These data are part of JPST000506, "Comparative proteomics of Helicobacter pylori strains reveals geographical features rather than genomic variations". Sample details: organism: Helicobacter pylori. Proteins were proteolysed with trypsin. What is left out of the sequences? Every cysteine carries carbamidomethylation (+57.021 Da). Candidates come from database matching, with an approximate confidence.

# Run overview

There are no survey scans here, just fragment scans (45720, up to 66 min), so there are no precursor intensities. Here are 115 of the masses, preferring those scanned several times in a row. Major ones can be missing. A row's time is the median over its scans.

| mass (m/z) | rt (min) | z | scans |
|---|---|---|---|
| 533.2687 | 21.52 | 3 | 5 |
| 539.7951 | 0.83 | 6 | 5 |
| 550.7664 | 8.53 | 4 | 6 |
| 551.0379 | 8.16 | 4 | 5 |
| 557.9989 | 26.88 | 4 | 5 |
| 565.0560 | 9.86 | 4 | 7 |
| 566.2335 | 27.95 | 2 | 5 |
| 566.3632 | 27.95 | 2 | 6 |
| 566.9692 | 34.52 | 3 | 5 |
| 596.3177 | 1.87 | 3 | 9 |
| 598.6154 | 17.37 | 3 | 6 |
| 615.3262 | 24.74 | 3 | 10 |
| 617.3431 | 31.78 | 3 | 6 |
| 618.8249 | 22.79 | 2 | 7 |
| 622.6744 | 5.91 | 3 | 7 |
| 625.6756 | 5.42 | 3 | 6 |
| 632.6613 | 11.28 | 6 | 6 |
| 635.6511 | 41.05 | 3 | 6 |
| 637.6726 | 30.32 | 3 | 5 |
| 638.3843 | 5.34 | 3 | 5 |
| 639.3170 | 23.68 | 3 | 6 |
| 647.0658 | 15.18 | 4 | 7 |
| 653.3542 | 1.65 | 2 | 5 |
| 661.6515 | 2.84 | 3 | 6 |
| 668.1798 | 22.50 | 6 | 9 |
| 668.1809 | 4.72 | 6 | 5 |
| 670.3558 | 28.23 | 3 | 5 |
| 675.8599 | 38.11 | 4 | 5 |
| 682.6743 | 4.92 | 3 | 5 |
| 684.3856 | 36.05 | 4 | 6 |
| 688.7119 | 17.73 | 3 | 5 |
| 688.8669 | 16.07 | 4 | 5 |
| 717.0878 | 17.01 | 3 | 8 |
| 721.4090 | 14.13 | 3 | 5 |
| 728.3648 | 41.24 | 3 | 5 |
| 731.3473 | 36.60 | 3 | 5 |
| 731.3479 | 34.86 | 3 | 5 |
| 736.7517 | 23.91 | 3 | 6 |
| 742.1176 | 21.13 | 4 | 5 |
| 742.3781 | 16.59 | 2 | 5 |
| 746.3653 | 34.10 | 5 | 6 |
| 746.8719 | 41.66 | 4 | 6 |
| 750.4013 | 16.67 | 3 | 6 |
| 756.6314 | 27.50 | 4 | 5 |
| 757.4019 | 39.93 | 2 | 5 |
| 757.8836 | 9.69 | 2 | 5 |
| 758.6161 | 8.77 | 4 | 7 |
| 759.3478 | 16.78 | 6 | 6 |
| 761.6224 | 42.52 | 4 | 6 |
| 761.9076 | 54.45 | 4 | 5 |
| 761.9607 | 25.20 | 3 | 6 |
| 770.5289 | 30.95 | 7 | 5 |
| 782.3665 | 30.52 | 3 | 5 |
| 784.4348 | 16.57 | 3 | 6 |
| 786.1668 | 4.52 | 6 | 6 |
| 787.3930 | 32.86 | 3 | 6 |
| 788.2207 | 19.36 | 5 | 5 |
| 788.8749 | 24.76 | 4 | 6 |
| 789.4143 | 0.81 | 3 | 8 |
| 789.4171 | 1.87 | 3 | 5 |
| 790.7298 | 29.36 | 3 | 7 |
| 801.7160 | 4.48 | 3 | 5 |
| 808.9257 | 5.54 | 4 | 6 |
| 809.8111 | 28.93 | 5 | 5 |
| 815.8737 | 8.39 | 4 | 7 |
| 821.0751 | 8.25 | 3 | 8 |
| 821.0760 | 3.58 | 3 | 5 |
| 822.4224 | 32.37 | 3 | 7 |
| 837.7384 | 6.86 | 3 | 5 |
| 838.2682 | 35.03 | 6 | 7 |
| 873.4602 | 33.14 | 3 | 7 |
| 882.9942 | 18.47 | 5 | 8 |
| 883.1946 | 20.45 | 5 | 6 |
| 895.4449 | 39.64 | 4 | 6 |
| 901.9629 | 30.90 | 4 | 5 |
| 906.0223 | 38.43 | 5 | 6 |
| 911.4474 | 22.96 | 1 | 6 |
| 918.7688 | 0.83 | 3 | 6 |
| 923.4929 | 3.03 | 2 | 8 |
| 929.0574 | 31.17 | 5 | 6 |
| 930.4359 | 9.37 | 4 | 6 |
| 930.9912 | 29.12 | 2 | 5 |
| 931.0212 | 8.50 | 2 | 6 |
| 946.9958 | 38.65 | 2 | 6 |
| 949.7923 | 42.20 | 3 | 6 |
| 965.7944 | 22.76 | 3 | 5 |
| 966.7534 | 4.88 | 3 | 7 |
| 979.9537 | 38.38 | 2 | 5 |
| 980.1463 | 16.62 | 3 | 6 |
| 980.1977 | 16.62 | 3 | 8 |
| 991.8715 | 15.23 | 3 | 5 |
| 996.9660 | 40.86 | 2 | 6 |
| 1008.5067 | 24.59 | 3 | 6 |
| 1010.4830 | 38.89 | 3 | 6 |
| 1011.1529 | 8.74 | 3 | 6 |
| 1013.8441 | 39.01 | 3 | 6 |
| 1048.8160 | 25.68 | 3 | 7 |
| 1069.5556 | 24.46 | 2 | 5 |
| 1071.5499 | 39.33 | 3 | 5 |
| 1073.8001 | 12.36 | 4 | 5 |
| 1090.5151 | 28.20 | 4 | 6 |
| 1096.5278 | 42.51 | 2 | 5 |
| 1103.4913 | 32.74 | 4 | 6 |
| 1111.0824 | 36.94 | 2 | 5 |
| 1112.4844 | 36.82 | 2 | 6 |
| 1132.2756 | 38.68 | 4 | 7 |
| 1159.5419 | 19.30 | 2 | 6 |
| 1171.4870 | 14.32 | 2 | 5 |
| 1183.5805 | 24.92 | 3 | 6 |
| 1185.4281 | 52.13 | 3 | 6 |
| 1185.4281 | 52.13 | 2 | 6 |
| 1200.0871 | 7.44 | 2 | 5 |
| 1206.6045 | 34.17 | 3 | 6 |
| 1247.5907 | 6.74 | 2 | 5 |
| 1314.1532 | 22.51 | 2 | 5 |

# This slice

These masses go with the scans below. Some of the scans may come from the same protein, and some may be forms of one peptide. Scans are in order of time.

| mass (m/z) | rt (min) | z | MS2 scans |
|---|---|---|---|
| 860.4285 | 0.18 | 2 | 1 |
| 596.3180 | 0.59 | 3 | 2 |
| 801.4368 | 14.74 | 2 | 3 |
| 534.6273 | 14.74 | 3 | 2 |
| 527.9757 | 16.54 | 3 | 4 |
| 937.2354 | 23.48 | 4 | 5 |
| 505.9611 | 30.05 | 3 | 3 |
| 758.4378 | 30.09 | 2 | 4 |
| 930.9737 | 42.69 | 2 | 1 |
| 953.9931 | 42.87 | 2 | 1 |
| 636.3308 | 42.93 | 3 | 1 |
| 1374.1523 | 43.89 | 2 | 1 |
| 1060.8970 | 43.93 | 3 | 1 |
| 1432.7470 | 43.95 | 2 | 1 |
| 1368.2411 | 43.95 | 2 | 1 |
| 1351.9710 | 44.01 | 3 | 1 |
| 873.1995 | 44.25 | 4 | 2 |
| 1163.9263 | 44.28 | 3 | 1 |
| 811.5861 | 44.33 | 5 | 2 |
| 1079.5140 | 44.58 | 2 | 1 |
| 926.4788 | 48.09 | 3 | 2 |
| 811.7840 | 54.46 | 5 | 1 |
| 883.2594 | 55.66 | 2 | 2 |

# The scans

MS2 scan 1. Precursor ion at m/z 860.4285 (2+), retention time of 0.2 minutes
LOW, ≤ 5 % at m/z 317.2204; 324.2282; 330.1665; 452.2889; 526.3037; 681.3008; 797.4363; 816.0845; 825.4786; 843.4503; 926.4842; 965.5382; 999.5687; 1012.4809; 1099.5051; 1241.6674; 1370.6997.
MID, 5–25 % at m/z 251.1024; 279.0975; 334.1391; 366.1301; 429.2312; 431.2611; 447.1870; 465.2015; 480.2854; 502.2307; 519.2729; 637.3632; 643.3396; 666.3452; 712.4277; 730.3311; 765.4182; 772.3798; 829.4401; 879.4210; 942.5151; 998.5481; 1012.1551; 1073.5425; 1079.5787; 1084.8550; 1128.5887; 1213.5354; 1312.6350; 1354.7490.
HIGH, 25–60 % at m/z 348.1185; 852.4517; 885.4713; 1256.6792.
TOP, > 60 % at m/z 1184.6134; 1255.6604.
Peptide call: DYSVAGEILEYYGIK
Posterior probability: 99%
Protein: GTP cyclohydrolase-2 (ribA, A0AB73QN64)
Peaks accounted for:
* 251.1024 = a2
* 279.0975 = b2
* 317.2204 = y3
* 348.1185 = b3-H2O
* 366.1301 = b3
* 447.1870 = b4-H2O
* 465.2015 = b4
* 480.2854 = y4
* 643.3396 = y5
* 772.3798 = y6
* 885.4713 = y7
* 998.5481 = y8
* 1184.6134 = y10
* 1255.6604 = y11
* 1354.7490 = y12

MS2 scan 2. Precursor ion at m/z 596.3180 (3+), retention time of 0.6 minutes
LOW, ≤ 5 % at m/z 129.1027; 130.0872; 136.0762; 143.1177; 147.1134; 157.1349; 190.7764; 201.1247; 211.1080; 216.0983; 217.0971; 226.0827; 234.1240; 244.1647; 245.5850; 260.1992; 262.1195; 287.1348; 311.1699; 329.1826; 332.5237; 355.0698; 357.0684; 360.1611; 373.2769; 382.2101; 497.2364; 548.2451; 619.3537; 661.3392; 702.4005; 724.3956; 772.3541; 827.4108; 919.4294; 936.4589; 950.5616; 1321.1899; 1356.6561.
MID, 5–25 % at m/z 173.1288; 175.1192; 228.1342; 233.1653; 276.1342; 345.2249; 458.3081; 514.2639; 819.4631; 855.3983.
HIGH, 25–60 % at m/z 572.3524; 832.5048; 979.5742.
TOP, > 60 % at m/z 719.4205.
Peptide call: INTSN[+0.9840]FQFLFNLGLR with an M+2 precursor
Posterior probability: 75%
Alternative assignments: INTSNFQ[+0.9840]FLFNLGLR with an M+2 precursor - 10%
Protein: Outer membrane protein (C2842_00145, A0AAC8MZ80)
Fragments explained for the first candidate:
* 175.1192 = y1
* 211.1080 = b2-NH3
* 216.0983 = internal NT
* 228.1342 = b2
* 234.1240 = internal FN-CO
* 262.1195 = internal FN
* 276.1342 = internal FQ
* 311.1699 = b3-H2O
* 329.1826 = b3
* 345.2249 = y3
* 458.3081 = y4
* 572.3524 = y5
* 702.4005 = y6-NH3
* 719.4205 = y6
* 832.5048 = y7
* 979.5742 = y8

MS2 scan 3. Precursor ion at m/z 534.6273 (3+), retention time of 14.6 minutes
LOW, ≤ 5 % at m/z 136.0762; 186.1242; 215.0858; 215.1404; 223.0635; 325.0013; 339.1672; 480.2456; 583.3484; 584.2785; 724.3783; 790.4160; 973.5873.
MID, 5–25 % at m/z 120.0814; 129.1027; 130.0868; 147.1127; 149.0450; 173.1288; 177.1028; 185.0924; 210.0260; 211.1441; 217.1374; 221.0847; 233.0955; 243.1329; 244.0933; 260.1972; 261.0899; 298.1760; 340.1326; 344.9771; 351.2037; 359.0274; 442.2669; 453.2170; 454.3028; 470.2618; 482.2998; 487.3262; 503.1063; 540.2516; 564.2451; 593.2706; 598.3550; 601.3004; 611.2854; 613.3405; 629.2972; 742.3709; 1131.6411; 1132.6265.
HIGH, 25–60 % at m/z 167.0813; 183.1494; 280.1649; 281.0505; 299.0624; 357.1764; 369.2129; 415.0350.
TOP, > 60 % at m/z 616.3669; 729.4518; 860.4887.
Peptide call: EMPLSAIMLENLLK
Posterior probability: 99%
Protein: Flavin prenyltransferase UbiX (ubiX, O26011)
Peaks accounted for:
* 129.1027 = y1-H2O
* 130.0868 = y1-NH3
* 147.1127 = y1
* 183.1494 = internal PL-CO
* 211.1441 = internal PL
* 215.1404 = internal LE-CO
* 233.0955 = a2
* 243.1329 = internal LE
* 244.0933 = internal EN
* 260.1972 = y2
* 261.0899 = b2
* 280.1649 = internal PLS-H2O
* 298.1760 = internal PLS
* 339.1672 = internal LEN-H2O
* 340.1326 = b3-H2O
* 357.1764 = internal LEN
* 369.2129 = internal PLSA
* 453.2170 = b4-H2O
* 470.2618 = internal LENL
* 482.2998 = internal PLSAI
* 487.3262 = y4
* 540.2516 = b5-H2O
* 598.3550 = y5-H2O
* 601.3004 = a6
* 611.2854 = b6-H2O
* 613.3405 = internal PLSAIM
* 616.3669 = y5
* 629.2972 = b6
* 724.3783 = b7-H2O
* 729.4518 = y6
* 742.3709 = b7
* 860.4887 = y7
* 973.5873 = y8
* 1131.6411 = y10

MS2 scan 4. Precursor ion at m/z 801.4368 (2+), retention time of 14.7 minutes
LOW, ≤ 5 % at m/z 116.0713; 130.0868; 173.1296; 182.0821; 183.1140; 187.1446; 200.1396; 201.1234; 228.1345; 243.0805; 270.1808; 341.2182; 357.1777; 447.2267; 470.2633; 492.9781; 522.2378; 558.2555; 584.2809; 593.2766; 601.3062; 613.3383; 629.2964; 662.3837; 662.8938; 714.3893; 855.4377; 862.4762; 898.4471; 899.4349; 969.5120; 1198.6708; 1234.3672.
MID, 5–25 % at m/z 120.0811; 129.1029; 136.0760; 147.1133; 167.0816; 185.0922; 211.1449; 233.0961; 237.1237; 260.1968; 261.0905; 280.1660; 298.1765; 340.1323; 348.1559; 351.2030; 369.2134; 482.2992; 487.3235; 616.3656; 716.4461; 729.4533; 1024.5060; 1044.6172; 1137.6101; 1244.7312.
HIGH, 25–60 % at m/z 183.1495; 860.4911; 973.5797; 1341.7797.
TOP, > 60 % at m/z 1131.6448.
Same neutral mass as scan 3, in a different charge state and at about the same time. The peaks in common include scan 3's y1, y2, y4, y5, y6, y7, y8 and y10.
Peptide call: EMPLSAIMLENLLK
Posterior probability: 99%
Protein: Flavin prenyltransferase UbiX (ubiX, O26011)
Peaks accounted for:
* 129.1029 = y1-H2O
* 130.0868 = y1-NH3
* 147.1133 = y1
* 173.1296 = internal LS-CO
* 183.1140 = internal LS-H2O
* 183.1495 = internal PL-CO
* 200.1396 = internal NL-CO
* 201.1234 = internal LS
* 211.1449 = internal PL
* 228.1345 = internal NL
* 233.0961 = a2
* 243.0805 = b2-H2O
* 260.1968 = y2
* 261.0905 = b2
* 280.1660 = internal PLS-H2O
* 298.1765 = internal PLS
* 340.1323 = b3-H2O
* 341.2182 = internal NLL
* 357.1777 = internal LEN
* 369.2134 = internal PLSA
* 470.2633 = internal LENL
* 482.2992 = internal PLSAI
* 487.3235 = y4
* 558.2555 = b5
* 601.3062 = a6
* 613.3383 = internal PLSAIM
* 616.3656 = y5
* 629.2964 = b6
* 662.3837 = y12-H2O^2
* 729.4533 = y6
* 860.4911 = y7
* 973.5797 = y8
* 1044.6172 = y9
* 1131.6448 = y10
* 1244.7312 = y11
* 1341.7797 = y12

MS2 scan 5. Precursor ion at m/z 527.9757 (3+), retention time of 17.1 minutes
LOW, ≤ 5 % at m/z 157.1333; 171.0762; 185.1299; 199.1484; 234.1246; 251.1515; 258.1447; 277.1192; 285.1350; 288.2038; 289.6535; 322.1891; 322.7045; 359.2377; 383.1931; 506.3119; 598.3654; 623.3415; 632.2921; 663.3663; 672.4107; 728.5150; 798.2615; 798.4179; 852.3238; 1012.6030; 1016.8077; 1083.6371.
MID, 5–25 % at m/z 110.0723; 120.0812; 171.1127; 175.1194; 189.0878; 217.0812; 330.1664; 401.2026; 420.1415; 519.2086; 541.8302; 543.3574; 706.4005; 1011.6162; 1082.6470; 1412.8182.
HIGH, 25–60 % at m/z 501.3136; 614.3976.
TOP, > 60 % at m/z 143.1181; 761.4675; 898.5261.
Peptide call: GLSELALHFLGGVLR
Posterior probability: 99%
Protein: a variant or close relative of Glutamine synthetase (glnA, P94845)
Peaks accounted for:
* 110.0723 = imm. H
* 120.0812 = imm. F
* 143.1181 = a2
* 157.1333 = internal LA-CO
* 171.1127 = b2
* 175.1194 = y1
* 185.1299 = internal LA
* 189.0878 = internal SE-CO
* 217.0812 = internal SE
* 251.1515 = internal LH
* 258.1447 = b3
* 285.1350 = internal HF
* 288.2038 = y2
* 322.1891 = internal ALH
* 330.1664 = internal LSE
* 401.2026 = internal SELA
* 501.3136 = y5
* 506.3119 = y9^2
* 541.8302 = y10^2
* 598.3654 = y11^2
* 614.3976 = y6
* 706.4005 = y13^2
* 761.4675 = y7
* 898.5261 = y8
* 1011.6162 = y9
* 1082.6470 = y10

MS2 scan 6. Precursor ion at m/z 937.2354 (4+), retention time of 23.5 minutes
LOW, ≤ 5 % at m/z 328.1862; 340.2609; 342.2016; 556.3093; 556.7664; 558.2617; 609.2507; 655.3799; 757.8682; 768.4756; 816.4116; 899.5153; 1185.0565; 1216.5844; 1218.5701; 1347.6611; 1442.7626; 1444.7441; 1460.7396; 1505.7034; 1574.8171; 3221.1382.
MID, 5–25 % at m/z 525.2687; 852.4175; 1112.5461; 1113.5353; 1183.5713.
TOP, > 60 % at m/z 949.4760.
Peptide call: LILPSMIEHNQGTIINLGSIAGTYPYPGGNVYGASK
Posterior probability: 55%
Alternative assignments: something else - 45%
Protein: SDR family oxidoreductase (EC518_00775, A0A438Y0S4), if the peptide is right
Peaks accounted for:
* 340.2609 = b3
* 525.2687 = y5
* 556.7664 = y11^2
* 558.2617 = internal PSMIE
* 655.3799 = b6
* 768.4756 = b7
* 852.4175 = y9
* 949.4760 = y10
* 1112.5461 = y11
* 1347.6611 = y27-H2O^2

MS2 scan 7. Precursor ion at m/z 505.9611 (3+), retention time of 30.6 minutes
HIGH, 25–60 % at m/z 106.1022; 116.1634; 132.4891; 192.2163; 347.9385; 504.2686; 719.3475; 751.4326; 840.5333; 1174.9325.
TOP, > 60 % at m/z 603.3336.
Peptide call: IFTPIDIIVDEIK
Posterior probability: 60%
Alternative assignments: something else - 40%
Protein: DUF3971 domain-containing protein (F7218_05790, A0A7K1P0Y6), if the peptide is right
Peaks accounted for:
* 504.2686 = y4
* 603.3336 = y5

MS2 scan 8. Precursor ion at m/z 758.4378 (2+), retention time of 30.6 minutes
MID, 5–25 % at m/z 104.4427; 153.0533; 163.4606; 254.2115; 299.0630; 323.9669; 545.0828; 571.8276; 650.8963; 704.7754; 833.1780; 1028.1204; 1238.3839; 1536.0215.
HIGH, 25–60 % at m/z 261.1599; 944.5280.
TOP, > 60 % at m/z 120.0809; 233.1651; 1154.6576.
Peptide call: IFTPIDIIVDEIK
Posterior probability: 90%
Protein: DUF3971 domain-containing protein (F7218_05790, A0A7K1P0Y6)
Peaks accounted for:
* 120.0809 = imm. F
* 233.1651 = a2
* 261.1599 = b2
* 944.5280 = y8
* 1154.6576 = y10

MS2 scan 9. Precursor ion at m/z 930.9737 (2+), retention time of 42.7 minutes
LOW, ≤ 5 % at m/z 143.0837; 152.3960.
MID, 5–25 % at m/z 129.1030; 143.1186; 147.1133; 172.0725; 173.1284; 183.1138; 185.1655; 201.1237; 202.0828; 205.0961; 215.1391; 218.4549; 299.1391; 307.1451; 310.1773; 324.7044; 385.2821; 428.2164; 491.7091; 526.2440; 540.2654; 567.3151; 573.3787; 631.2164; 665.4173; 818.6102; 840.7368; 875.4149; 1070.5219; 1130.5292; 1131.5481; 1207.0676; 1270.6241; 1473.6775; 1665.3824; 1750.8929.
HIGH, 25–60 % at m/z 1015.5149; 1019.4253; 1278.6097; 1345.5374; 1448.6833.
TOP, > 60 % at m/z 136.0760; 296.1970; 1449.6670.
Peptide call: ISLVGNFDGTGFLTEYK
Posterior probability: 90%
Protein: Uncharacterized protein (HGK51_05585, A0ABD7CE36)
Peaks accounted for:
* 129.1030 = y1-H2O
* 136.0760 = imm. Y
* 147.1133 = y1
* 172.0725 = internal GN
* 173.1284 = a2
* 183.1138 = b2-H2O
* 201.1237 = b2
* 205.0961 = internal GF
* 215.1391 = internal LT
* 296.1970 = b3-H2O
* 310.1773 = y2
* 540.2654 = y4
* 567.3151 = b6-NH3
* 1015.5149 = y9
* 1130.5292 = y10
* 1448.6833 = y13

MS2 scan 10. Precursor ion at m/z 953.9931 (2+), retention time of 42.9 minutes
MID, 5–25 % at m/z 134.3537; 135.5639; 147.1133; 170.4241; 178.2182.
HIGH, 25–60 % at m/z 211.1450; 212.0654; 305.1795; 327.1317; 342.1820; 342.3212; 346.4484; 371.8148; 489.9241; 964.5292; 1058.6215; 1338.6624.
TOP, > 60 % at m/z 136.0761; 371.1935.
Peptide call: GVVDVVVCDGFMGNVVLK
Posterior probability: 60%
Alternative assignments: something else - 40%
Protein: Phosphate acyltransferase (plsX, O24993), if the peptide is right
Peaks accounted for:
* 147.1133 = y1
* 371.1935 = b4
* 964.5292 = y9
* 1338.6624 = y12

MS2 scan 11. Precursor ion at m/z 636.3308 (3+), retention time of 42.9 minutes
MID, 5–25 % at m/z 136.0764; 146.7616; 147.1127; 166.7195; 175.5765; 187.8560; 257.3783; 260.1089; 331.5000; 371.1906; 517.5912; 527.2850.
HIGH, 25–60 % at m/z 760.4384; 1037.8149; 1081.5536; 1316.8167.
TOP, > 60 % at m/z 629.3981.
Peptide call: GVVDVVVCDGFMGNVVLK
Posterior probability: 60%
Alternative assignments: something else - 40%
Protein: Phosphate acyltransferase (plsX, O24993), if the peptide is right
Peaks accounted for:
* 147.1127 = y1
* 260.1089 = internal VC
* 371.1906 = b4
* 629.3981 = y6
* 760.4384 = y7

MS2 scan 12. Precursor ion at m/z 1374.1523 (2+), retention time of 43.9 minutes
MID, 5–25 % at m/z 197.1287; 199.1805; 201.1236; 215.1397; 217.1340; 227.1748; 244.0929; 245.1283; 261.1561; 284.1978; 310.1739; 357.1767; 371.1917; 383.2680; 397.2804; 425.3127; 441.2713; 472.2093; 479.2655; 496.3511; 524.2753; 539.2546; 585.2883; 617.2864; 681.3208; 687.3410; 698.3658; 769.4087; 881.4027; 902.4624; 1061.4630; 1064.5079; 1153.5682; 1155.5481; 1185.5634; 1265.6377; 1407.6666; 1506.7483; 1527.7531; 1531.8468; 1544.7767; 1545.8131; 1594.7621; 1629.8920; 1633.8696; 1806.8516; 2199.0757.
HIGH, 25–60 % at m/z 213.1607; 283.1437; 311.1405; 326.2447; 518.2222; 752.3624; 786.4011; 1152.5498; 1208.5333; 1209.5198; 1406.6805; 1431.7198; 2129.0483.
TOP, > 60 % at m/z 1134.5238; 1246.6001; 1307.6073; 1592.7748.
Peptide call: YFIDPFSADVSVVVFCDVYDVYK
Posterior probability: 99%
Protein: Glutamine synthetase (glnA, P94845)
Peaks accounted for:
* 283.1437 = a2
* 310.1739 = y2
* 311.1405 = b2
* 524.2753 = y4
* 539.2546 = b4
* 687.3410 = y5
* 786.4011 = y6
* 1061.4630 = y8
* 1155.5481 = b10
* 1208.5333 = y9
* 1307.6073 = y10
* 1406.6805 = y11
* 1592.7748 = y13
* 1806.8516 = y15

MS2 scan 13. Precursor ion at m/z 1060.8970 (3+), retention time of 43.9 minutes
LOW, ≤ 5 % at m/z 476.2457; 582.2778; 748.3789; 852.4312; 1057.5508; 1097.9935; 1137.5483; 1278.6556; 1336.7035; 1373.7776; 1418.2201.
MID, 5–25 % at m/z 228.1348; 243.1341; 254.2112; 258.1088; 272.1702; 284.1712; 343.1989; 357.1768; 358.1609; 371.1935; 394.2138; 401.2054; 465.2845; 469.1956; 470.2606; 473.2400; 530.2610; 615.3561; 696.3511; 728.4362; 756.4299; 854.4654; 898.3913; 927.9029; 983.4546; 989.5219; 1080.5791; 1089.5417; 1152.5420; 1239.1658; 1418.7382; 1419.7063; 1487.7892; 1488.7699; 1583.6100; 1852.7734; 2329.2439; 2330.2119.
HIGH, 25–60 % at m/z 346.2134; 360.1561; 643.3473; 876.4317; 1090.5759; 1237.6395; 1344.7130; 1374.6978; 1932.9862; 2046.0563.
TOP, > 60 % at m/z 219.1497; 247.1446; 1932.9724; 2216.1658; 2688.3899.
Peptide call: VFVFPDFLGLLPNSFLHFTLGAQNAYPR
Posterior probability: 99%
Protein: Triosephosphate isomerase (tpiA, A0A7K1NY68)
Peaks accounted for:
* 219.1497 = a2
* 247.1446 = b2
* 272.1702 = y2
* 343.1989 = internal TLGA
* 346.2134 = b3
* 360.1561 = internal FPD
* 394.2138 = internal FVF
* 473.2400 = internal PDFL
* 530.2610 = internal PDFLG
* 643.3473 = internal PDFLGL
* 696.3511 = internal PNSFLH
* 748.3789 = y6
* 852.4312 = b7
* 876.4317 = y8
* 989.5219 = y9
* 1090.5759 = y10
* 1237.6395 = y11
* 1344.7130 = y24^2
* 1374.6978 = y12
* 1418.2201 = y25^2
* 1487.7892 = y13
* 1932.9724 = y17
* 2046.0563 = y18
* 2216.1658 = y20
* 2329.2439 = y21
* 2688.3899 = y24

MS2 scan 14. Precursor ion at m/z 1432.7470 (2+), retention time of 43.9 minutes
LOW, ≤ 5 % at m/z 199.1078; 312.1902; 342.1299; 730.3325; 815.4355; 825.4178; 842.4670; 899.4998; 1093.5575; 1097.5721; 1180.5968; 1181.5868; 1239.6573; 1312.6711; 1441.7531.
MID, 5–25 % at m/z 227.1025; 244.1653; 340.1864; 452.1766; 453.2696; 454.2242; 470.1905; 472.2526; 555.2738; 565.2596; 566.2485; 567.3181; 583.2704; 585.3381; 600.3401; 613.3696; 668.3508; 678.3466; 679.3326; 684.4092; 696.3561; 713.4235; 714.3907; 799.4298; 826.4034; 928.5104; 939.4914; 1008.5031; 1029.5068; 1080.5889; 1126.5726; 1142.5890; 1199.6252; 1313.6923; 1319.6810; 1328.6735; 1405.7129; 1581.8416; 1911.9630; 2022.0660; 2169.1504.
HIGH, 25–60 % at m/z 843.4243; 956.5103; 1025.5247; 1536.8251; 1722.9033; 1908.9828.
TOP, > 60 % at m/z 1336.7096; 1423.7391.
Peptide call: ENPEIIFIWWISPLTPEDVLNNPK
Posterior probability: 99%
Protein: a variant or close relative of ABC transporter substrate-binding protein (HG562_07875, A0AAE7TS00)
Peaks accounted for:
* 199.1078 = internal TP
* 227.1025 = internal PE
* 244.1653 = y2
* 312.1902 = internal PLT
* 340.1864 = internal PEI
* 342.1299 = internal PED
* 452.1766 = b4-H2O
* 453.2696 = internal PEII
* 470.1905 = b4
* 472.2526 = y4
* 555.2738 = a5
* 565.2596 = b5-H2O
* 566.2485 = b5-NH3
* 583.2704 = b5
* 585.3381 = y5
* 600.3401 = internal PEIIF
* 678.3466 = b6-H2O
* 679.3326 = b6-NH3
* 684.4092 = y6
* 696.3561 = b6
* 713.4235 = internal PEIIFI
* 799.4298 = y7
* 825.4178 = b7-H2O
* 826.4034 = b7-NH3
* 843.4243 = b7
* 928.5104 = a8
* 956.5103 = b8
* 1008.5031 = y9-NH3
* 1025.5247 = y9
* 1126.5726 = y10
* 1142.5890 = b9
* 1239.6573 = y11
* 1319.6810 = y12-NH3
* 1328.6735 = b10
* 1336.7096 = y12
* 1423.7391 = y13
* 1441.7531 = b11
* 1536.8251 = y14
* 1722.9033 = y15
* 1908.9828 = y16
* 2022.0660 = y17
* 2169.1504 = y18

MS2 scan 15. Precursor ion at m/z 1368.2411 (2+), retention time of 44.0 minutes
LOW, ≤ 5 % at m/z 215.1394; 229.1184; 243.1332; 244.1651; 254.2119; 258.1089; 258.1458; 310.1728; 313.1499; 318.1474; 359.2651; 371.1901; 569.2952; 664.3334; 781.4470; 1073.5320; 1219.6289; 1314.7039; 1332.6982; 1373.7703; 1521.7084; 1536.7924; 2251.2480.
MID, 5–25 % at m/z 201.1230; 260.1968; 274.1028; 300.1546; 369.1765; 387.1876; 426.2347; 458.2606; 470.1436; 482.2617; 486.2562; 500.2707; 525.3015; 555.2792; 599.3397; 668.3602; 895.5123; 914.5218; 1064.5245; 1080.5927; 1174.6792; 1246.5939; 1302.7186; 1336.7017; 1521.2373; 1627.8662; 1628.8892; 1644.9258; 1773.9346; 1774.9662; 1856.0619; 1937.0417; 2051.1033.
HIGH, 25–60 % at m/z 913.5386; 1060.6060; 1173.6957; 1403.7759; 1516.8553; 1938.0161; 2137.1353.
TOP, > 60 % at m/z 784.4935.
Peptide call: VSEGIISLYEQLTEIFEPSQLVLK
Posterior probability: 99%
Protein: DEAD-box ATP-dependent RNA helicase RhpA (rhpA, O25029)
Peaks accounted for:
* 201.1230 = internal IS
* 215.1394 = internal LT
* 243.1332 = internal EI
* 258.1089 = internal EQ
* 260.1968 = y2
* 274.1028 = internal SEG
* 300.1546 = internal EGI
* 313.1499 = internal PSQ
* 359.2651 = y3
* 371.1901 = internal EQL
* 387.1876 = internal SEGI
* 426.2347 = internal PSQL
* 458.2606 = a5
* 486.2562 = b5
* 525.3015 = internal PSQLV
* 599.3397 = b6
* 668.3602 = b7-H2O
* 781.4470 = b8-H2O
* 784.4935 = y7
* 895.5123 = y8-H2O
* 913.5386 = y8
* 1060.6060 = y9
* 1073.5320 = b10-H2O
* 1173.6957 = y10
* 1219.6289 = b11
* 1302.7186 = y11
* 1314.7039 = b12-H2O
* 1332.6982 = b12
* 1403.7759 = y12
* 1516.8553 = y13
* 1627.8662 = y14-NH3
* 1644.9258 = y14
* 1773.9346 = y15
* 1937.0417 = y16
* 2137.1353 = y18

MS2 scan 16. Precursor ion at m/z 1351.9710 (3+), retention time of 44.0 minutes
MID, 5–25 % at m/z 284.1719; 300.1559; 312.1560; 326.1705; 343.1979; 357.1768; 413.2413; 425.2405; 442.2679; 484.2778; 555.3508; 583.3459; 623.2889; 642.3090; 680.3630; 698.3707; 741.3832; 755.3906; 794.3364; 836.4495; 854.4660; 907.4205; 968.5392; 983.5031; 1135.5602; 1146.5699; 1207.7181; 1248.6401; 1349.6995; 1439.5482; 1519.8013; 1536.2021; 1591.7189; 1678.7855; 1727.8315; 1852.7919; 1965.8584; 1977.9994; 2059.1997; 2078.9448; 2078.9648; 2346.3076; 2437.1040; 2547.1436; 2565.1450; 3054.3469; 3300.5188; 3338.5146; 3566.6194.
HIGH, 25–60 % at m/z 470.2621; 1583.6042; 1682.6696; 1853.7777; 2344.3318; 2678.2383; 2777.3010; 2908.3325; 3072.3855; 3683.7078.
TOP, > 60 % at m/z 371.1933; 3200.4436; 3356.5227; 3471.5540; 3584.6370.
Peptide call: GAEIVLDGVEYMVLELEDILGIVGSGSCCHTNSHDHK
Posterior probability: 99%
Protein: a variant or close relative of Co-chaperonin GroES (groES, P0A0R3)
Peaks accounted for:
* 284.1719 = y2
* 343.1979 = a4
* 371.1933 = b4
* 413.2413 = internal AEIV
* 442.2679 = a5
* 470.2621 = b5
* 555.3508 = a6
* 583.3459 = b6
* 623.2889 = y5
* 680.3630 = b7-H2O
* 698.3707 = b7
* 755.3906 = b8
* 836.4495 = b9-H2O
* 854.4660 = b9
* 983.5031 = b10
* 1146.5699 = b11
* 1439.5482 = y12
* 1536.2021 = y27^2
* 1583.6042 = y14
* 1591.7189 = y28-H2O^2
* 1678.7855 = y30^2
* 1682.6696 = y15
* 1852.7919 = y17
* 1965.8584 = y18
* 2078.9448 = y19
* 2547.1436 = y23-H2O
* 2565.1450 = y23
* 2678.2383 = y24
* 2777.3010 = y25
* 2908.3325 = y26
* 3054.3469 = y27-NH3
* 3200.4436 = y28
* 3338.5146 = y30-H2O
* 3356.5227 = y30
* 3471.5540 = y31
* 3566.6194 = y32-H2O
* 3584.6370 = y32
* 3683.7078 = y33

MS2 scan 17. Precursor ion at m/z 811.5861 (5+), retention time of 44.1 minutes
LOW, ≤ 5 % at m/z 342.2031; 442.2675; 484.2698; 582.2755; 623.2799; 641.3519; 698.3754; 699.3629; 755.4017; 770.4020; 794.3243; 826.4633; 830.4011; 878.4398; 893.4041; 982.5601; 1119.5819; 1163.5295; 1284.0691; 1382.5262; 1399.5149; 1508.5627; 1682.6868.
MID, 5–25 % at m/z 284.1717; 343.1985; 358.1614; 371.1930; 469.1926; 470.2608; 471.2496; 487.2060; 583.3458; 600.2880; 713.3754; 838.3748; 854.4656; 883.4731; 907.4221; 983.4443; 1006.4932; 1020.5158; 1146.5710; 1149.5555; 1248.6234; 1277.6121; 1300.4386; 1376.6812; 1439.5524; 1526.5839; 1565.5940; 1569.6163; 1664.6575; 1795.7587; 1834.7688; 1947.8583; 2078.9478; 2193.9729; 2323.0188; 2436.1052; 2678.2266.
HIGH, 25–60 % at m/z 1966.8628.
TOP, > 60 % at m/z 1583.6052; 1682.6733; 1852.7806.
The same neutral mass as scan 16, at another charge and at about the same time. Shared peaks include scan 16's b11, y2, y12, y14, y15, y17, y19 and y24.
Peptide call: GAEIVLDGVEYMVLELEDILGIVGSGSCCHTNSHDHK
Posterior probability: 99%
Protein: a variant or close relative of Co-chaperonin GroES (groES, P0A0R3)
Peaks accounted for:
* 284.1717 = y2
* 342.2031 = internal EIV
* 343.1985 = a4
* 358.1614 = internal LED
* 371.1930 = b4
* 442.2675 = a5
* 470.2608 = b5
* 487.2060 = internal ELED
* 583.3458 = b6
* 698.3754 = b7
* 826.4633 = a9
* 838.3748 = y7
* 854.4656 = b9
* 983.4443 = y18^2
* 1146.5710 = b11
* 1277.6121 = b12
* 1376.6812 = b13
* 1382.5262 = y11
* 1439.5524 = y12
* 1508.5627 = y13-H2O
* 1526.5839 = y13
* 1565.5940 = y14-H2O
* 1583.6052 = y14
* 1664.6575 = y15-H2O
* 1682.6733 = y15
* 1795.7587 = y16
* 1834.7688 = y17-H2O
* 1852.7806 = y17
* 1947.8583 = y18-H2O
* 2078.9478 = y19
* 2193.9729 = y20
* 2323.0188 = y21
* 2436.1052 = y22
* 2678.2266 = y24

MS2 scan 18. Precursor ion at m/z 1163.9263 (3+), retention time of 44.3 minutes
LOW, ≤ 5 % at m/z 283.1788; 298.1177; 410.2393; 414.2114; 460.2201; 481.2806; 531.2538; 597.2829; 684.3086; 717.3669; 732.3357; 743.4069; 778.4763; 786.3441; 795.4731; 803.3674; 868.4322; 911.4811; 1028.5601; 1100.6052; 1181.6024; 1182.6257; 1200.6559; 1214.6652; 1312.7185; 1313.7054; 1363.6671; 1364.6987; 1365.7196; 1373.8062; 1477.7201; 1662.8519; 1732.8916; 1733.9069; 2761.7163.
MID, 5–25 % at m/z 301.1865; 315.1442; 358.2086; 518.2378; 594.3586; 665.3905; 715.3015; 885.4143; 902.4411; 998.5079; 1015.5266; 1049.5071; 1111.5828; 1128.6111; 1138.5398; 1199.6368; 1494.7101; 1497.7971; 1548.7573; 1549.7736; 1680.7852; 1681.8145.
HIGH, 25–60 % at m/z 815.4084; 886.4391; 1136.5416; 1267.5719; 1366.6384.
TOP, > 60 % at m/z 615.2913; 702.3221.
Peptide call: ANSPAYQAVLLALNAAAGLWQVMSYAISPCGPGK
Posterior probability: 99%
Protein: a variant or close relative of Outer membrane protein (C2842_00145, A0AAC8MZ80)
Peaks accounted for:
* 283.1788 = y3-H2O
* 301.1865 = y3
* 315.1442 = internal WQ
* 358.2086 = y4
* 414.2114 = internal WQV
* 460.2201 = internal PAYQ
* 518.2378 = y5
* 531.2538 = internal PAYQA
* 615.2913 = y6
* 684.3086 = y7-H2O
* 702.3221 = y7
* 715.3015 = b7-NH3
* 732.3357 = b7
* 786.3441 = b8-NH3
* 803.3674 = b8
* 815.4084 = y8
* 868.4322 = y9-H2O
* 885.4143 = b9-NH3
* 886.4391 = y9
* 902.4411 = b9
* 998.5079 = b10-NH3
* 1015.5266 = b10
* 1049.5071 = y10
* 1100.6052 = a11
* 1111.5828 = b11-NH3
* 1128.6111 = b11
* 1136.5416 = y11
* 1181.6024 = y23^2
* 1182.6257 = b12-NH3
* 1199.6368 = b12
* 1267.5719 = y12
* 1312.7185 = b13
* 1366.6384 = y13
* 1494.7101 = y14
* 1497.7971 = b15
* 1680.7852 = y15

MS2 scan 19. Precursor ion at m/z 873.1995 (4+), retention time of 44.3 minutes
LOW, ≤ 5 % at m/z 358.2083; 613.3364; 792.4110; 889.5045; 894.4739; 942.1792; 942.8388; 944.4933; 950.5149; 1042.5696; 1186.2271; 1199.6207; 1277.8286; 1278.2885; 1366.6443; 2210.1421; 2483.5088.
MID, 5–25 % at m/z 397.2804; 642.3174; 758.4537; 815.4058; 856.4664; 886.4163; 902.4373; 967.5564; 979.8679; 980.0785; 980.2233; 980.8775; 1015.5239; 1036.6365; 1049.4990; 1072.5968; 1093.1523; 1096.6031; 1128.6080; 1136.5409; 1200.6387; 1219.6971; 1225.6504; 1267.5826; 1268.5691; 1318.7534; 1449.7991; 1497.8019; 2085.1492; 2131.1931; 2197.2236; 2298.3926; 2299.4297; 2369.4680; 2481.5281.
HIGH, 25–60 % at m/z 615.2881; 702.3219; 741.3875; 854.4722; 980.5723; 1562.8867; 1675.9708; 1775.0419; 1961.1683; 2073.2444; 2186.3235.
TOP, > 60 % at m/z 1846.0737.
Same neutral mass as scan 18, in a different charge state and at about the same time. Recurring here: that scan's y4, y6, y7, y8, y10, y11, y12 and y13.
Peptide call: ANSPAYQAVLLALNAAAGLWQVMSYAISPCGPGK
Posterior probability: 90%
Protein: a variant or close relative of Outer membrane protein (C2842_00145, A0AAC8MZ80)
Peaks accounted for:
* 358.2083 = y4
* 615.2881 = y6
* 702.3219 = y7
* 815.4058 = y8
* 902.4373 = b9
* 1015.5239 = b10
* 1049.4990 = y10
* 1128.6080 = b11
* 1136.5409 = y11
* 1199.6207 = b12
* 1267.5826 = y12
* 1366.6443 = y13
* 1497.8019 = b15

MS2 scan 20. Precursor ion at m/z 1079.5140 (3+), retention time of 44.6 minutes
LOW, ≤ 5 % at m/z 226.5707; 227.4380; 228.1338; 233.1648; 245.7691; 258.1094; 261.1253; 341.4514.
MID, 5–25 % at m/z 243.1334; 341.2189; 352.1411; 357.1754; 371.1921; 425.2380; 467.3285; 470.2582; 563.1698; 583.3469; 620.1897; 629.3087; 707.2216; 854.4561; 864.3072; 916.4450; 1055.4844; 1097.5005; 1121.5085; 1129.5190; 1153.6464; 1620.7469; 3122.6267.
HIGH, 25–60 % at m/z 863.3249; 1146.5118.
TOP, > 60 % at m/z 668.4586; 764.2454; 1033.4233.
Peptide call: GAEIVLDGTEYMVLELEDILGIVGSGSCCH
Posterior probability: 90%
Protein: Co-chaperonin GroES (groES, P0A0R3)
Peaks accounted for:
* 243.1334 = internal EI
* 258.1094 = b3
* 371.1921 = b4
* 470.2582 = b5
* 563.1698 = y4
* 583.3469 = b6
* 620.1897 = y5
* 707.2216 = y6
* 764.2454 = y7
* 863.3249 = y8
* 1033.4233 = y10
* 1146.5118 = y11

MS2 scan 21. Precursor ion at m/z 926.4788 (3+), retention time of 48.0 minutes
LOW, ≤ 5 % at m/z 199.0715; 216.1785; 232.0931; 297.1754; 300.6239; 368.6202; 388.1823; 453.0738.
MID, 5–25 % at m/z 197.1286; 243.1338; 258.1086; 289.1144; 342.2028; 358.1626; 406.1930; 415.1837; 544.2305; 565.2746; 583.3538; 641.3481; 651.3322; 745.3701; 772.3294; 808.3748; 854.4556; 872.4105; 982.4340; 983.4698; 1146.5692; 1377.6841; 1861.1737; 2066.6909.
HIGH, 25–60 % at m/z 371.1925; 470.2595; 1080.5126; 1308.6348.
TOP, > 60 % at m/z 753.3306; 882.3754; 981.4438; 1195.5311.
Against scan 16, this peptide measures about 1276.48 Da lighter. The peaks in common include that scan's b4, b5, b9 and b11. Moved by the same mass: scan 16's y15 to 406.1930 (y5 here).
Peptide call: GAEIVLDGVEYMVLELEDILGIVGSGS
Posterior probability: 90%
Protein: a variant or close relative of Co-chaperonin GroES (groES, P0A0R3)
Peaks accounted for:
* 232.0931 = y3-H2O
* 258.1086 = b3
* 289.1144 = y4-H2O
* 371.1925 = b4
* 388.1823 = y5-H2O
* 406.1930 = y5
* 470.2595 = b5
* 854.4556 = b9
* 1146.5692 = b11

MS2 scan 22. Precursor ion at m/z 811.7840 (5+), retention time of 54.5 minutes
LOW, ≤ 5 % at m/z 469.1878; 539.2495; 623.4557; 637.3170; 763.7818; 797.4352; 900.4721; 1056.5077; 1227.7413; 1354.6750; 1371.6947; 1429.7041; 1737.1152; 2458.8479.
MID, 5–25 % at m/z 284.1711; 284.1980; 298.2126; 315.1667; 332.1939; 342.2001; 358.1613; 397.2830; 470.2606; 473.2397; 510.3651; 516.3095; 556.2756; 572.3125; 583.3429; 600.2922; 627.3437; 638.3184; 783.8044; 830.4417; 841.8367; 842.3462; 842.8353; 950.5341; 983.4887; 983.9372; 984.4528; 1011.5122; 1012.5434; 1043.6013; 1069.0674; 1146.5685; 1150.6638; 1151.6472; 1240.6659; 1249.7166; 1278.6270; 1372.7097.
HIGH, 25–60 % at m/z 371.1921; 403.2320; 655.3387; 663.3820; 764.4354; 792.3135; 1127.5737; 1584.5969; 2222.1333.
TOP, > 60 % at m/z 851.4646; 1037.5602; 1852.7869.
Peptide call: GAEIVLDGVEYMVLELEDILGIVGSGSCCHTN[+0.9840]SHDHK
Posterior probability: 35%
Alternative assignments: GAEIVLDGVEYMVLELEDILGIVGSGSCCHTNSHDHK with an M+1 precursor - 25%; something else - 40%
The 1 Da shift has two readings: isotope or deamidation.
Protein: a variant or close relative of Co-chaperonin GroES (groES, P0A0R3), if the peptide is right
Fragments explained for the first candidate:
* 284.1711 = y2
* 371.1921 = b4
* 470.2606 = b5
* 583.3429 = b6
* 783.8044 = y14-H2O^2
* 842.3462 = y15^2
* 983.4887 = b10
* 983.9372 = y18^2
* 1146.5685 = b11
* 1584.5969 = y14

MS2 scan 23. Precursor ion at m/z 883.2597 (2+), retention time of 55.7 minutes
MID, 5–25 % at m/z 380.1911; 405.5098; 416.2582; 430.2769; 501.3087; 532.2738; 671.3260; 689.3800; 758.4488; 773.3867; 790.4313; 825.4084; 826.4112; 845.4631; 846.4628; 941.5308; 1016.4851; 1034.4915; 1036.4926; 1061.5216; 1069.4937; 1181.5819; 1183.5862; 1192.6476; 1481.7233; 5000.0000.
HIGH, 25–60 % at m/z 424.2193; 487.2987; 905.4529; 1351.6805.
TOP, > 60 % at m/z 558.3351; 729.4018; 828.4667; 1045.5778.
Peptide call: none found

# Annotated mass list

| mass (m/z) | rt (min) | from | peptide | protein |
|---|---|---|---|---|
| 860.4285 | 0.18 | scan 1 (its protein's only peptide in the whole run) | DYSVAGEILEYYGIK | ribA (rests on one peptide) |
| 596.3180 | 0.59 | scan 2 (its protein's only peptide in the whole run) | INTSN[+0.9840]FQFLFNLGLR with an M+2 precursor (uncertain) | Outer membrane protein (A0AAC8MZ80) (rests on one peptide) |
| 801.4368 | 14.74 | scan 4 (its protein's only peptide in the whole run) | EMPLSAIMLENLLK | ubiX (rests on one peptide) |
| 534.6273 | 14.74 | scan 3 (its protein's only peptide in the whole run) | EMPLSAIMLENLLK | ubiX (rests on one peptide) |
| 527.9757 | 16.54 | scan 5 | GLSELALHFLGGVLR | a variant or close relative of glnA |
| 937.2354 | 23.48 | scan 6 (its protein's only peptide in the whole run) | LILPSMIEHNQGTIINLGSIAGTYPYPGGNVYGASK (uncertain) | SDR family oxidoreductase (A0A438Y0S4), if the peptide is right (rests on one peptide) |
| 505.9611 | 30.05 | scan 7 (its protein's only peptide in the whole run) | IFTPIDIIVDEIK (uncertain) | DUF3971 domain-containing protein (A0A7K1P0Y6), if the peptide is right (rests on one peptide) |
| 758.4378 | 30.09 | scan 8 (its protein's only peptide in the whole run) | IFTPIDIIVDEIK | DUF3971 domain-containing protein (A0A7K1P0Y6) (rests on one peptide) |
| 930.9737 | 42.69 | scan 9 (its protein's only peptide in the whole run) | ISLVGNFDGTGFLTEYK | Uncharacterized protein (A0ABD7CE36) (rests on one peptide) |
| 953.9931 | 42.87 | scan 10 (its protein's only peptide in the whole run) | GVVDVVVCDGFMGNVVLK (uncertain) | plsX, if the peptide is right (rests on one peptide) |
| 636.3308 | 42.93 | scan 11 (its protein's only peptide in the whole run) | GVVDVVVCDGFMGNVVLK (uncertain) | plsX, if the peptide is right (rests on one peptide) |
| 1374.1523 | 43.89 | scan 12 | YFIDPFSADVSVVVFCDVYDVYK | glnA |
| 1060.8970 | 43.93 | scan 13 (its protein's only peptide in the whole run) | VFVFPDFLGLLPNSFLHFTLGAQNAYPR | tpiA (rests on one peptide) |
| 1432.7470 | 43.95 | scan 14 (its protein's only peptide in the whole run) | ENPEIIFIWWISPLTPEDVLNNPK | a variant or close relative of ABC transporter substrate-binding protein (A0AAE7TS00) (rests on one peptide) |
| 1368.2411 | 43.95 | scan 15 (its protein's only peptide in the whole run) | VSEGIISLYEQLTEIFEPSQLVLK | rhpA (rests on one peptide) |
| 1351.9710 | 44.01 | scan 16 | GAEIVLDGVEYMVLELEDILGIVGSGSCCHTNSHDHK | a variant or close relative of groES |
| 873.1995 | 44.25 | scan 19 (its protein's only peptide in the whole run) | ANSPAYQAVLLALNAAAGLWQVMSYAISPCGPGK | a variant or close relative of Outer membrane protein (A0AAC8MZ80) (rests on one peptide) |
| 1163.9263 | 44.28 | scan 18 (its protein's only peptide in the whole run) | ANSPAYQAVLLALNAAAGLWQVMSYAISPCGPGK | a variant or close relative of Outer membrane protein (A0AAC8MZ80) (rests on one peptide) |
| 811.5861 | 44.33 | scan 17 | GAEIVLDGVEYMVLELEDILGIVGSGSCCHTNSHDHK | a variant or close relative of groES |
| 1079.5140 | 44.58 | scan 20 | GAEIVLDGTEYMVLELEDILGIVGSGSCCH | groES |
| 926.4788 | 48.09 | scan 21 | GAEIVLDGVEYMVLELEDILGIVGSGS | a variant or close relative of groES |
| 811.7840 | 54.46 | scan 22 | GAEIVLDGVEYMVLELEDILGIVGSGSCCHTN[+0.9840]SHDHK (only a guess) | a variant or close relative of groES, if the peptide is right |
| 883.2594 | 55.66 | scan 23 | no label | - |

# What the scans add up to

- Scans 2, 18 and 19: 2 peptides of Outer membrane protein (C2842_00145, A0AAC8MZ80) or of its close relatives.
- Scans 5 and 12: 2 peptides of Glutamine synthetase (glnA, P94845) or of its close relatives.
- Scans 16, 17, 20 and 21: 3 peptides of Co-chaperonin GroES (groES, P0A0R3) or of its close relatives. Scan 22 may belong here too.